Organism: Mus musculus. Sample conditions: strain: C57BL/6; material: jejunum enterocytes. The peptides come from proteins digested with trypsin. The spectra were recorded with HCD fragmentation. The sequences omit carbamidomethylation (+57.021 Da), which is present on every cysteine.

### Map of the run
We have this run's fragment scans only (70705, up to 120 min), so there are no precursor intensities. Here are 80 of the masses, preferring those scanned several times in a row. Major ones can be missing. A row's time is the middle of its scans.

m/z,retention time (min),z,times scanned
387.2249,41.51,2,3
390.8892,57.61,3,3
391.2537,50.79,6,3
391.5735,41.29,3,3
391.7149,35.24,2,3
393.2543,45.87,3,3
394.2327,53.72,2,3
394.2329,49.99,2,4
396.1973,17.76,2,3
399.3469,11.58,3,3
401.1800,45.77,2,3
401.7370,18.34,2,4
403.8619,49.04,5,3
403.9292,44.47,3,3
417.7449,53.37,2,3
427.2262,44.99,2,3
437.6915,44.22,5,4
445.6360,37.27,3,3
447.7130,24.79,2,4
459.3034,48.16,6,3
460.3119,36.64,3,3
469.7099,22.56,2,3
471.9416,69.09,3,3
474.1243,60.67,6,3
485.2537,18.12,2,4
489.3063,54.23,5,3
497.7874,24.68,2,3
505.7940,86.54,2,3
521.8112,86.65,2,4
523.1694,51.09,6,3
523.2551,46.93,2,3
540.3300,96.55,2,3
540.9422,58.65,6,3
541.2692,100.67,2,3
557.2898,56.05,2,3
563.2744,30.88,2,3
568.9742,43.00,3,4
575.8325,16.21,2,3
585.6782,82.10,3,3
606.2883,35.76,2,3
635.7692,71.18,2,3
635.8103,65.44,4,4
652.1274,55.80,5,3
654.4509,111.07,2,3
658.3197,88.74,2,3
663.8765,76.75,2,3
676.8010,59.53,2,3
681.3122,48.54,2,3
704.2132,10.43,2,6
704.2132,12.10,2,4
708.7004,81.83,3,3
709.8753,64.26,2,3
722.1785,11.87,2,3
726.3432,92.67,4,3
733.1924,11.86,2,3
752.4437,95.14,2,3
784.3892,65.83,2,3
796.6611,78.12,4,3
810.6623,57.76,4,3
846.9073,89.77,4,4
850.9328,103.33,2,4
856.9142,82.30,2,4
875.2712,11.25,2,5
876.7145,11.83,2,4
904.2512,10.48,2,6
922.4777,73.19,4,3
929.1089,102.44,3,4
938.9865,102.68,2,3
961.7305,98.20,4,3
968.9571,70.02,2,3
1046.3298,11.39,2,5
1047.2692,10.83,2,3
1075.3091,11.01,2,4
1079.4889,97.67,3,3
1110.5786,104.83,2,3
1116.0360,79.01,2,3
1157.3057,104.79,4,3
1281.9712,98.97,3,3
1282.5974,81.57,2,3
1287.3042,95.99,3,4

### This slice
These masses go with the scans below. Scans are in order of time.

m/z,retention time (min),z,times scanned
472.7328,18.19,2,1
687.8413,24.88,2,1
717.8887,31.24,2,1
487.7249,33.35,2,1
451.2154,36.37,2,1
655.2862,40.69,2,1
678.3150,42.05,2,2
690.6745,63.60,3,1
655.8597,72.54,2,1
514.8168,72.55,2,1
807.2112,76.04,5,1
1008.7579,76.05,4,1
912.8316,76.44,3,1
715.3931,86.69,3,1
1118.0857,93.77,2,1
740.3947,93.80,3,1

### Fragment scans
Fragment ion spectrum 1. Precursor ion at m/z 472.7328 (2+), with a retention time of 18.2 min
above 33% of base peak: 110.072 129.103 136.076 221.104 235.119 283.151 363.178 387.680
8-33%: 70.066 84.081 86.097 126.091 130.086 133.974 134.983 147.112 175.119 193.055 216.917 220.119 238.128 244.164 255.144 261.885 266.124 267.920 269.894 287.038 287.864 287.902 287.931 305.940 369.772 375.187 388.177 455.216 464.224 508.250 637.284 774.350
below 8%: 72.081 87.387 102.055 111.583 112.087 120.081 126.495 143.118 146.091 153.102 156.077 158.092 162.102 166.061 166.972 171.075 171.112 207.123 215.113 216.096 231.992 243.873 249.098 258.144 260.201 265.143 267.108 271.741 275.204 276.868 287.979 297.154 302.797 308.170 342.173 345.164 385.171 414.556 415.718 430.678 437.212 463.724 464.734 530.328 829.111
Fragment ions: no ion series assigned
Suggested sequence: none found

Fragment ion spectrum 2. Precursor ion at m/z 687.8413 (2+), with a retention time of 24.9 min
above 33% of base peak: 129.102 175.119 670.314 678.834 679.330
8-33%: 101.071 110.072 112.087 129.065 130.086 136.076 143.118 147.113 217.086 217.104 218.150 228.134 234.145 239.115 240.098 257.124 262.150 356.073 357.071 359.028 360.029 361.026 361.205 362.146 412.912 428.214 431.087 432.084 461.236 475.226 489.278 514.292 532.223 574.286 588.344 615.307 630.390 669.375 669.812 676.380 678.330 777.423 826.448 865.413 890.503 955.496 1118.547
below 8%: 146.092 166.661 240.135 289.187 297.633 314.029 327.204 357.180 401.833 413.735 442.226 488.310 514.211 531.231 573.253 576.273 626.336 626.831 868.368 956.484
Fragment ions:
175.119 y1 +R
262.150 y2 +S
489.278 y4 +QV
588.344 y5 +V
826.448 y7 +HT
413.735 y7(2+)
955.496 y8 +E
1118.547 y9 +Y
257.124 b2 +QQ
239.115 b2-H2O
240.098 b2-NH3
101.071 a1
678.834 precursor-H2O(2+)
679.330 precursor-NH3(2+)
327.204 internal VQV
110.072 immonium H
112.087 immonium R-NH3
136.076 immonium Y
Suggested sequence: QQYEHTVQVSR [99%]

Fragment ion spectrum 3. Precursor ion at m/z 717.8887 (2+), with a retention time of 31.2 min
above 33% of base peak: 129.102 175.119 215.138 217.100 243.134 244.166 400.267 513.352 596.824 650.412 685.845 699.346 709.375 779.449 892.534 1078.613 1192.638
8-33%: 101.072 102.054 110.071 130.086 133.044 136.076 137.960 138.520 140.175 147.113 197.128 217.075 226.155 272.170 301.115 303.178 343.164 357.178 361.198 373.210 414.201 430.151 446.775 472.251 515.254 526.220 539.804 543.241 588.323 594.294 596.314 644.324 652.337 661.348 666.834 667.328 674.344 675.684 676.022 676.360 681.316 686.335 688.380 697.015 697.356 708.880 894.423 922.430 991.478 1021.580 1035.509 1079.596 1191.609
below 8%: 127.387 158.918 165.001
Fragment ions:
147.113 y1 +K
244.166 y2 +P
400.267 y3 +R
513.352 y4 +I
650.412 y5 +H
779.449 y6 +E
892.534 y7 +L
446.775 y7(2+)
1021.580 y8 +E
1078.613 y9 +G
539.804 y9(2+)
1192.638 y10 +N
596.824 y10(2+)
661.348 y11(2+) +E
243.134 b2 +LE
357.178 b3 +N
414.201 b4 +G
543.241 b5 +E
922.430 b8 +LEH
1035.509 b9 +I
1191.609 b10 +R
596.314 b10(2+)
129.102 y1-H2O
130.086 y1-NH3
226.155 y2-H2O
588.323 y10-NH3(2+)
652.337 y11-H2O(2+)
526.220 b5-NH3
215.138 a2
708.880 precursor-H2O(2+)
709.375 precursor-NH3(2+)
301.115 internal ENG
102.054 immonium E
110.071 immonium H
Suggested sequence: LENGELEHIRPK [99%]

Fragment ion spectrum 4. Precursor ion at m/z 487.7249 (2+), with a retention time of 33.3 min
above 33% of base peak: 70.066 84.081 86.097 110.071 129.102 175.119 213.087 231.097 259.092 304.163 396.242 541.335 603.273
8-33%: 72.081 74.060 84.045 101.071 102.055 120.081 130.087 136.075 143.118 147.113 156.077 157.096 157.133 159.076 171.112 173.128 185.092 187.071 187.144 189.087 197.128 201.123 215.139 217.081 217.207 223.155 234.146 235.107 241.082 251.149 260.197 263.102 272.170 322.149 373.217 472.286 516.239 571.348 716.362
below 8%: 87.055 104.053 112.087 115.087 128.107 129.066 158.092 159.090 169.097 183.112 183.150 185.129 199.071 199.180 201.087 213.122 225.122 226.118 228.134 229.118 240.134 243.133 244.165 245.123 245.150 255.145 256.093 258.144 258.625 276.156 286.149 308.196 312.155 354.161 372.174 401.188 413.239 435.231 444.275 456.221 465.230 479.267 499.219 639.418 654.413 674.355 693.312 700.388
Fragment ions:
175.119 y1 +R
304.163 y2 +E
516.239 y4 +PD
258.625 y4(2+)
603.273 y5 +S
716.362 y6 +I
259.092 b2 +[+42.0106]-SE
372.174 b3 +I
158.092 y1-NH3
286.149 y2-H2O
499.219 y4-NH3
241.082 b2-H2O
354.161 b3-H2O
102.055 a1
231.097 a2
70.066 immonium P
84.045 immonium E-H2O
86.097 immonium L/I
112.087 immonium R-NH3
Suggested sequence: [+42.0106]-SEISPDER [85%]

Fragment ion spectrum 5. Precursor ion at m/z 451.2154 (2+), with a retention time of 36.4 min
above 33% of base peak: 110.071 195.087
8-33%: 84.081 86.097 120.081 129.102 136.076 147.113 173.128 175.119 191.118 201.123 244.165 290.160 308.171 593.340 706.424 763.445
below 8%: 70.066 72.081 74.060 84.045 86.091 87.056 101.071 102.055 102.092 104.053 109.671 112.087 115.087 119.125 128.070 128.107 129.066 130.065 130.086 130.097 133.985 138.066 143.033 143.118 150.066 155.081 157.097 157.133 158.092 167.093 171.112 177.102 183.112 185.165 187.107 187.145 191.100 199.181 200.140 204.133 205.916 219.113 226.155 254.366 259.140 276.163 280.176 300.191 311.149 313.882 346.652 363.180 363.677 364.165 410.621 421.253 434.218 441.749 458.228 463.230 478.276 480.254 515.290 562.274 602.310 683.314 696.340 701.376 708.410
Fragment ions:
147.113 y1 +K
204.133 y2 +G
364.165 y3 +C
463.230 y4 +V
683.314 y6 +GY
219.113 b2 +AF
129.102 y1-H2O
130.086 y1-NH3
187.107 y2-NH3
191.118 a2
72.081 immonium V
84.081 immonium K-NH3
120.081 immonium F
136.076 immonium Y
Suggested sequence: AFGYVCGK [95%]
Likely interfering peptide: HGIIGFTR (2+), giving y1 175.119, b2 195.087, y2 276.163, b3 308.171, b4 421.253, b5 478.276, y4 480.254, y5 593.340, y6 706.424, y7 763.445

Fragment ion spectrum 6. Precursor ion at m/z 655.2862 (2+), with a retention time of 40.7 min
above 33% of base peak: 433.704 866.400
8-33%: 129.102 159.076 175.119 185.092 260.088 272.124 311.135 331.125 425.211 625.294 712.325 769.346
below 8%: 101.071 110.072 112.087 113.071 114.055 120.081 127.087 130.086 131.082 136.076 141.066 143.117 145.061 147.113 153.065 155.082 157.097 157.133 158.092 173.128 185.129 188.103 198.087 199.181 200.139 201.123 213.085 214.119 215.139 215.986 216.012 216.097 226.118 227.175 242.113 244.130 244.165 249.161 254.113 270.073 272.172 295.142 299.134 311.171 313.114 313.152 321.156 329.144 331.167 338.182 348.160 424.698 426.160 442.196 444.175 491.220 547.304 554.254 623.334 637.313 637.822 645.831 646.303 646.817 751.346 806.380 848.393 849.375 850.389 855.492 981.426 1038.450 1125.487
Fragment ions:
175.119 y1 +R
338.182 y2 +Y
425.211 y3 +S
554.254 y4 +E
625.294 y5 +A
712.325 y6 +S
769.346 y7 +G
866.400 y8 +P
433.704 y8(2+)
981.426 y9 +D
491.220 y9(2+)
1038.450 y10 +G
1125.487 y11 +S
114.055 b1 +[+42.0106]-A
185.092 b2 +A
272.124 b3 +S
329.144 b4 +G
444.175 b5 +D
158.092 y1-NH3
321.156 y2-NH3
848.393 y8-H2O
849.375 y8-NH3
424.698 y8-H2O(2+)
254.113 b3-H2O
311.135 b4-H2O
426.160 b5-H2O
157.097 a2
244.130 a3
127.087 internal PG-CO
131.082 internal AS-CO
141.066 internal AS-H2O
145.061 internal SG
155.082 internal PG
159.076 internal AS
198.087 internal ASG-H2O
213.085 internal DP
216.097 internal ASG
242.113 internal PGS
260.088 internal SGD
313.152 internal PGSA
331.125 internal ASGD
442.196 internal PGSAE
112.087 immonium R-NH3
136.076 immonium Y
Suggested sequence: [+42.0106]-AASGDPGSAESYR [99%]

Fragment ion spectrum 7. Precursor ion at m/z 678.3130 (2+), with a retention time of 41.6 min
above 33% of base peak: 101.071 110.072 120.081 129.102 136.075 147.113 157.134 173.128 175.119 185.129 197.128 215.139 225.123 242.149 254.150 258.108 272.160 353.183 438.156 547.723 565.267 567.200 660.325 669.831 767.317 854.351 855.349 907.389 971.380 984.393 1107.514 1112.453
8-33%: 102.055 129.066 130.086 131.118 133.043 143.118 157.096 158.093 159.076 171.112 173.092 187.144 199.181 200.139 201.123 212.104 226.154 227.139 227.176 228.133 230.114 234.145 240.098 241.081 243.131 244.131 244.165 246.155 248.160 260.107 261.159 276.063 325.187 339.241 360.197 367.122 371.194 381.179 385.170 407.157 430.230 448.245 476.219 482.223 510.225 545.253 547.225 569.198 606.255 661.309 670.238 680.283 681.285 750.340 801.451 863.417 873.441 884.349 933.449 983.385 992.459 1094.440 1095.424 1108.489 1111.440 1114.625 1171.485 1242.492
Fragment ions:
147.113 y1 +K
381.179 y3 +SM[+15.9949]
510.225 y4 +E
385.170 y6(2+) +VC
884.349 y7 +D
971.380 y8 +S
1171.485 y10 +SI
185.129 b2 +IA
272.160 b3 +S
129.102 y1-H2O
130.086 y1-NH3
606.255 y5-CH4SO
907.389 y8-CH4SO
254.150 b3-H2O
157.134 a2
244.165 a3
102.055 immonium E
133.043 immonium C(cam)
Suggested sequence: IASISDVCESM[+15.9949]K [99%]

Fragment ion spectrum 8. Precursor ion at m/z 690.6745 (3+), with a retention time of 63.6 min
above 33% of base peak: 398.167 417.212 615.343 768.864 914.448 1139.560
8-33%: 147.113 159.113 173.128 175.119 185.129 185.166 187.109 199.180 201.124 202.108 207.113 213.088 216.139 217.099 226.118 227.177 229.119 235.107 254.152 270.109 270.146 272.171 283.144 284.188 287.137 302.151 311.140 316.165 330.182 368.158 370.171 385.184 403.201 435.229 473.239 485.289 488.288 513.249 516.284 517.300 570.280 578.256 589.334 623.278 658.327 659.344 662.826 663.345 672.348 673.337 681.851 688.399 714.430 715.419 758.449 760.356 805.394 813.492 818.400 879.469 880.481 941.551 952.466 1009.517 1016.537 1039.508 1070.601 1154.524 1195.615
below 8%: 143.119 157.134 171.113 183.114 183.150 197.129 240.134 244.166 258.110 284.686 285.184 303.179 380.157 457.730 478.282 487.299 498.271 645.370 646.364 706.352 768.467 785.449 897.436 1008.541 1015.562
Fragment ions:
175.119 y1 +R
478.282 y4 +GVF
615.343 y5 +H
914.448 y8 +PSD
457.730 y8(2+)
1139.560 y10 +PQ
570.280 y10(2+)
662.826 y12(2+) +GQ
768.864 y14(2+) +PD
818.400 y15(2+) +V
235.107 b2 +FS
435.229 b4 +IS
897.436 y8-NH3
513.249 y9-NH3(2+)
760.356 y14-NH3(2+)
217.099 b2-H2O
330.182 b3-H2O
417.212 b4-H2O
516.284 b5-H2O
207.113 a2
270.109 internal PDG
398.167 internal PDGQ
623.278 internal PDGQPQ
Suggested sequence: FSISVPDGQPQPSDHGVFR [99%]

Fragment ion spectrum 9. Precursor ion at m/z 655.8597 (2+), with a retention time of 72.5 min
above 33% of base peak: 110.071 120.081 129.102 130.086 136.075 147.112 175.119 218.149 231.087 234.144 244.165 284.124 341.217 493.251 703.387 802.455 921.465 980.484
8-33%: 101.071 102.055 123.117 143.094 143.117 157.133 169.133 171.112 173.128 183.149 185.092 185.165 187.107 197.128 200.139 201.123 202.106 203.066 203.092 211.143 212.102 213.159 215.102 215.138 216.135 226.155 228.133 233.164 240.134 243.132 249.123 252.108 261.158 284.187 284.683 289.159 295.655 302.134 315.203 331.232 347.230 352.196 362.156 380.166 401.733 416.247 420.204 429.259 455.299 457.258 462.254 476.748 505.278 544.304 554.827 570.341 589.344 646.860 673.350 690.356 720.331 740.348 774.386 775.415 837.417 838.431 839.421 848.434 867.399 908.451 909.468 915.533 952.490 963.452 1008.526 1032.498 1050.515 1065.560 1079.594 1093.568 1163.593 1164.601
Fragment ions:
147.112 y1 +K
218.149 y2 +A
331.232 y3 +L
554.827 y9(2+)
203.066 b2 +SD
302.134 b3 +V
720.331 b6 +FRD
867.399 b7 +F
980.484 b8 +L
1093.568 b9 +L
1164.601 b10 +A
129.102 y1-H2O
130.086 y1-NH3
200.139 y2-H2O
201.123 y2-NH3
284.124 b3-H2O
963.452 b8-NH3
952.490 a8
646.860 precursor-H2O(2+)
120.081 immonium F
Suggested sequence: SDVFRDFLLAK [99%]

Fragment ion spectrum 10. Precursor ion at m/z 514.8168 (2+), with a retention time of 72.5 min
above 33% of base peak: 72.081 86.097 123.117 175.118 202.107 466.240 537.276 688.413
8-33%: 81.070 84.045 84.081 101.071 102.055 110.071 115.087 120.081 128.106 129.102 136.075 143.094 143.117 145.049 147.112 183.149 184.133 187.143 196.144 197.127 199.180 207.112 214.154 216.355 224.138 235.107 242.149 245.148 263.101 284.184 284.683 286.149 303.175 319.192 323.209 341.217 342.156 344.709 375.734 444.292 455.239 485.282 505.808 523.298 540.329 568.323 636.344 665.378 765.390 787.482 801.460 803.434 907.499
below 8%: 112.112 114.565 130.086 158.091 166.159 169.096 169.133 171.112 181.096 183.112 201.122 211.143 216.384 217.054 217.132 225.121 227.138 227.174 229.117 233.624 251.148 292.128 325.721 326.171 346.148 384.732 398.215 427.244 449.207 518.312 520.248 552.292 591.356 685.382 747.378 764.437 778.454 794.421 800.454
Fragment ions:
175.118 y1 +R
444.292 y4 +GLV
591.356 y5 +F
688.413 y6 +P
344.709 y6(2+)
787.482 y7 +V
242.149 b2 +QL
341.217 b3 +V
158.091 y1-NH3
224.138 b2-H2O
225.121 b2-NH3
323.209 b3-H2O
101.071 a1
214.154 a2
505.808 precursor-H2O(2+)
72.081 immonium V
84.045 immonium Q-NH3
86.097 immonium L/I
120.081 immonium F
Suggested sequence: QLVPFGLVR [99%]
Likely interfering peptide: LGFHLPLEVAYQR (3+), giving b2 171.112, y2 303.175, b4 455.239, y3 466.240, y4 537.276, b5 568.323, y5 636.344, b6 665.378, y6 765.390, b7 778.454, b8 907.499

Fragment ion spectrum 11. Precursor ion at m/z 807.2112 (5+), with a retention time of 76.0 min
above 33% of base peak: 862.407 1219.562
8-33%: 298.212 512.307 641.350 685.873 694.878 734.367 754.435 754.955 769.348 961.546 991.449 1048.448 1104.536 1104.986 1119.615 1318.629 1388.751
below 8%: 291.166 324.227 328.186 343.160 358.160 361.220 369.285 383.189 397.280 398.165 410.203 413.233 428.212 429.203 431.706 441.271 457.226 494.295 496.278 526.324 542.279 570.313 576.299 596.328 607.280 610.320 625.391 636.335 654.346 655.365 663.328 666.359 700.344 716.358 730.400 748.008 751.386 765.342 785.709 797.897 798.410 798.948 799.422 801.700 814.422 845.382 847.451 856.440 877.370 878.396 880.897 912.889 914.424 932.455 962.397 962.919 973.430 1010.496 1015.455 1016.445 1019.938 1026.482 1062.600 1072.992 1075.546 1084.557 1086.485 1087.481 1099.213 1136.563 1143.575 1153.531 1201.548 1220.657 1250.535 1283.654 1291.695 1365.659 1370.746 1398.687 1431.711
Fragment ions:
291.166 y3 +SGK
576.299 y6 +GDI
663.328 y7 +S
734.367 y8 +A
847.451 y9 +I
1398.687 y14
343.160 b3 +NID
1136.563 b21(2+)
716.358 y8-H2O
607.280 b6-H2O
Suggested sequence: NIDNPAIADIYTEHAHQVVVAKYAPSGFYIASGDISGK [60%]

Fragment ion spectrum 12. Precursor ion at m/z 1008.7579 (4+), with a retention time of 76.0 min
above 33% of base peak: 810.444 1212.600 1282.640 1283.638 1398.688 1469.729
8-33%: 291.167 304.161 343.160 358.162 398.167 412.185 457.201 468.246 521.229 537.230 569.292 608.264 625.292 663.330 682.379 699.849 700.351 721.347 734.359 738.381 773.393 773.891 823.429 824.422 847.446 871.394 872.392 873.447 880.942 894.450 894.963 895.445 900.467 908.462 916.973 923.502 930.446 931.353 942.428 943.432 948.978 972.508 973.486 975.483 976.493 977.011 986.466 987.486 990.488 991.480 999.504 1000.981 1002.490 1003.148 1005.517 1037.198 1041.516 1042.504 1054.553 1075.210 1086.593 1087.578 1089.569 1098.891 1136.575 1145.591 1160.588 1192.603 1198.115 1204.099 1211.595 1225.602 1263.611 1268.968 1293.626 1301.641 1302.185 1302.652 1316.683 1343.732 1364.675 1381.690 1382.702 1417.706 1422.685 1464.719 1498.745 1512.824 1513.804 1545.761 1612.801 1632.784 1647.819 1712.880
Fragment ions:
291.167 y3 +SGK
663.330 y7
734.359 y8 +A
847.446 y9 +I
1398.688 y14
699.849 y14(2+)
1469.729 y15 +A
1632.784 y16 +Y
880.942 y17(2+) +K
1075.210 y30(3+)
1647.819 y31(2+) +A
1098.891 y31(3+)
1192.603 y34(3+) +PAI
1268.968 y36(3+) +DN
343.160 b3 +NID
457.201 b4 +N
625.292 b6 +PA
738.381 b7 +I
1301.641 b12
1136.575 b21(2+)
1381.690 y14-NH3
1545.761 y29-H2O(2+)
537.230 b5-NH3
608.264 b6-NH3
721.347 b7-NH3
1283.638 b12-H2O
943.432 b17-H2O(2+)
1042.504 b19-H2O(2+)
398.167 internal DNPA
468.246 internal PAIAD
700.351 y14(2+)+i
1302.652 b12+i
Suggested sequence: NIDNPAIADIYTEHAHQVVVAKYAPSGFYIASGDISGK [90%]

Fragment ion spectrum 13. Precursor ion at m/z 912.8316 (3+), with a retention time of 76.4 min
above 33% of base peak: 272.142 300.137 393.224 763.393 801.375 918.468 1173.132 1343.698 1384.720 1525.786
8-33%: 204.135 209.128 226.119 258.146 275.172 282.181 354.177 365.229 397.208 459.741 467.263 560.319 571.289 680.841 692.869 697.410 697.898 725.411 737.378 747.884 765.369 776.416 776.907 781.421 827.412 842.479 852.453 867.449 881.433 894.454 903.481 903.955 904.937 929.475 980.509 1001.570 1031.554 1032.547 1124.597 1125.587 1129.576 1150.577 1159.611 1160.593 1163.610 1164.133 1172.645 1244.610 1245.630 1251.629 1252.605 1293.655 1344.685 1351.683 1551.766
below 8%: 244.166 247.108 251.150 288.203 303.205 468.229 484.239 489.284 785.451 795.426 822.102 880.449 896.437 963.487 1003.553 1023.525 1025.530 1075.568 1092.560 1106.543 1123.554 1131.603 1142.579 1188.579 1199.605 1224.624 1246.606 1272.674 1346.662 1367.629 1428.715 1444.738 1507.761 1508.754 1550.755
Fragment ions:
204.135 y2 +GK
303.205 y3 +V
489.284 y4 +W
560.319 y5 +A
1003.553 y9
1131.603 y11 +GA
1343.698 y13 +PD
1444.738 y14 +T
1075.568 y21(2+)
1172.645 y23(2+) +PP
393.224 b4
842.479 b9
697.410 b14(2+)
1032.547 b21(2+)
1124.597 b23(2+) +IA
1031.554 y20-NH3(2+)
1163.610 y23-H2O(2+)
1164.133 y23-NH3(2+)
1023.525 b21-H2O(2+)
365.229 a4
Suggested sequence: AALHPPALAILSHTPDGATQTIAWVGK [90%]

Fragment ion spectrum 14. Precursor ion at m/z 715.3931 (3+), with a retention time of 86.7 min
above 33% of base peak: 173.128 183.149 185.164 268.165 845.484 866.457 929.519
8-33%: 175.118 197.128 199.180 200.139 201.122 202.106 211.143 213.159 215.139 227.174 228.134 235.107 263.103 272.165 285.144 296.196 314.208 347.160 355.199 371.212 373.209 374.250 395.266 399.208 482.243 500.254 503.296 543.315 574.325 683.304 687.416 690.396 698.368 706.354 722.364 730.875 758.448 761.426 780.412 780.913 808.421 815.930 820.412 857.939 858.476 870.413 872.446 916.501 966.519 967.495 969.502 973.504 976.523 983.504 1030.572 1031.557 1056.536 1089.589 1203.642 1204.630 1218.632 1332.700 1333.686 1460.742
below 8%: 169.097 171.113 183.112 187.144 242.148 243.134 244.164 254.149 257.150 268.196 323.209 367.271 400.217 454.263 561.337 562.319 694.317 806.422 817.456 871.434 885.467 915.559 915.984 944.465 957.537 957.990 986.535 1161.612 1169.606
Fragment ions:
374.250 y3 +ARK
503.296 y4 +E
574.325 y5 +A
687.416 y6 +L
758.448 y7 +A
845.484 y8 +S
976.523 y9 +M
1089.589 y10 +L
1203.642 y11 +N
1332.700 y12 +E
1460.742 y13 +Q
730.875 y13(2+)
780.412 y14(2+) +V
815.930 y15(2+) +A
866.457 y16(2+) +T
915.984 y17(2+) +V
966.519 y18(2+) +T
213.159 b2 +VL
314.208 b3 +T
371.212 y7-NH3(2+)
722.364 y13-NH3(2+)
857.939 y16-NH3(2+)
957.990 y18-NH3(2+)
296.196 b3-H2O
395.266 b4-H2O
185.164 a2
373.209 internal TVTA
400.217 internal TAVQ
780.913 y14(2+)+i
Suggested sequence: VLTVTAVQENLMSALAEARK [99%]

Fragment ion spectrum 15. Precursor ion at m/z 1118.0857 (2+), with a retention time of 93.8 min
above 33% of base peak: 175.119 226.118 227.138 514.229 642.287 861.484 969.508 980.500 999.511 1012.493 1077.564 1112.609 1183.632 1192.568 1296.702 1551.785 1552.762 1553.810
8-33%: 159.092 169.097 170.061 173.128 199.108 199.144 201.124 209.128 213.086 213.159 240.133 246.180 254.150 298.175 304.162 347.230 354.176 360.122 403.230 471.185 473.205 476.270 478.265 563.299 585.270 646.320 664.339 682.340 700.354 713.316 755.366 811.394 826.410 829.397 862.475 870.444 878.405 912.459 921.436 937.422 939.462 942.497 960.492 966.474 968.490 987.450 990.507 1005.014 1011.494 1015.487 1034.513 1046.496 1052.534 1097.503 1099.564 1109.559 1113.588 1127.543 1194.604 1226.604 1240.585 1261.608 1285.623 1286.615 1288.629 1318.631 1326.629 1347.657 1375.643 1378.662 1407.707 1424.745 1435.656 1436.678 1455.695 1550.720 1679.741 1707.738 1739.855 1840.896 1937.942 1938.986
Fragment ions:
246.180 y2 +VK
347.230 y3 +T
476.270 y4 +E
563.299 y5 +S
700.354 y6 +H
829.397 y7 +E
942.497 y8 +L
999.511 y9 +G
1112.609 y10 +L
1183.632 y11 +A
1296.702 y12 +L
1553.810 y14 +EQ
870.444 y15(2+) +W
969.508 y17(2+) +PT
1005.014 y18(2+) +A
227.138 b2 +[+42.0106]-AL
298.175 b3 +A
811.394 b7
939.462 b8 +Q
1052.534 b9 +L
682.340 y6-H2O
912.459 y16-NH3(2+)
960.492 y17-H2O(2+)
209.128 b2-H2O
478.265 b5-H2O
664.339 b6-H2O
921.436 b8-H2O
1034.513 b9-H2O
199.144 a2
1109.559 precursor-NH3(2+)
514.229 internal PTWE
642.287 internal PTWEQ
755.366 internal PTWEQL
159.092 immonium W
Suggested sequence: [+42.0106]-ALAPTWEQLALGLEHSETVK [75%]

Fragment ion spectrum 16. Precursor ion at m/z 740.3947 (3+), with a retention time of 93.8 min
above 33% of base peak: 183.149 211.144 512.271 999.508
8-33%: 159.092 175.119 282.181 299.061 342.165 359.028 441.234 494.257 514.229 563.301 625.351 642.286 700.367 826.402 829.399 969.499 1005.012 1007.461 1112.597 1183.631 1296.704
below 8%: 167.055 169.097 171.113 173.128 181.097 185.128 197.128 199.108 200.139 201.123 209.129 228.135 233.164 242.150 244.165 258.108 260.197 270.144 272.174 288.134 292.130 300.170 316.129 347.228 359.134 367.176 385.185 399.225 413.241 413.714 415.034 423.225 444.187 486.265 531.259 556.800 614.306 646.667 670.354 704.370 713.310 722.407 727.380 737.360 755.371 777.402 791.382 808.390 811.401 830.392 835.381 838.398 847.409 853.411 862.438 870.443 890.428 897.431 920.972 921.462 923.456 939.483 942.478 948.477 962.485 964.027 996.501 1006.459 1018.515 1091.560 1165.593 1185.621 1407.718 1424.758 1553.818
Fragment ions:
347.228 y3 +TVK
563.301 y5 +SE
700.367 y6 +H
829.399 y7 +E
942.478 y8 +L
999.508 y9 +G
1112.597 y10 +L
556.800 y10(2+)
1183.631 y11 +A
1296.704 y12 +L
1424.758 y13 +Q
1553.818 y14 +E
777.402 y14(2+)
870.443 y15(2+) +W
920.972 y16(2+) +T
969.499 y17(2+) +P
646.667 y17(3+)
1005.012 y18(2+) +A
211.144 b2 +[+26.0157]-AL
282.181 b3 +A
923.456 b8
342.165 y6-NH3(2+)
811.401 y7-H2O
704.370 y13-NH3(2+)
996.501 y18-NH3(2+)
183.149 a2
169.097 internal AP
171.113 internal LG
173.128 internal TV-CO
181.097 internal PT-H2O
185.128 internal LA
199.108 internal PT
201.123 internal TV
242.150 internal QL
258.108 internal EQ
270.144 internal APT
288.134 internal TW
316.129 internal WE
367.176 internal PTW-H2O
385.185 internal PTW
444.187 internal WEQ
514.229 internal PTWE
642.286 internal PTWEQ
755.371 internal PTWEQL
159.092 immonium W
Suggested sequence: [+26.0157]-ALAPTWEQLALGLEHSETVK [80%]

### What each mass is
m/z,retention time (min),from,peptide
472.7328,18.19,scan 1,not assigned
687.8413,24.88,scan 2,QQYEHTVQVSR
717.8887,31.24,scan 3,LENGELEHIRPK
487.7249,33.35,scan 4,[+42.0106]-SEISPDER
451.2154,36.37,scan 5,AFGYVCGK
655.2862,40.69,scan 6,[+42.0106]-AASGDPGSAESYR
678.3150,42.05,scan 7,IASISDVCESM[+15.9949]K
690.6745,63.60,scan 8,FSISVPDGQPQPSDHGVFR
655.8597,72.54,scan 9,SDVFRDFLLAK
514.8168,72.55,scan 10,QLVPFGLVR
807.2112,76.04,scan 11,NIDNPAIADIYTEHAHQVVVAKYAPSGFYIASGDISGK (uncertain)
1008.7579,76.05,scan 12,NIDNPAIADIYTEHAHQVVVAKYAPSGFYIASGDISGK
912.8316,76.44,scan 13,AALHPPALAILSHTPDGATQTIAWVGK
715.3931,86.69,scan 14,VLTVTAVQENLMSALAEARK
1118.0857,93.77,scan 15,[+42.0106]-ALAPTWEQLALGLEHSETVK (uncertain)
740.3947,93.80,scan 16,[+26.0157]-ALAPTWEQLALGLEHSETVK (uncertain)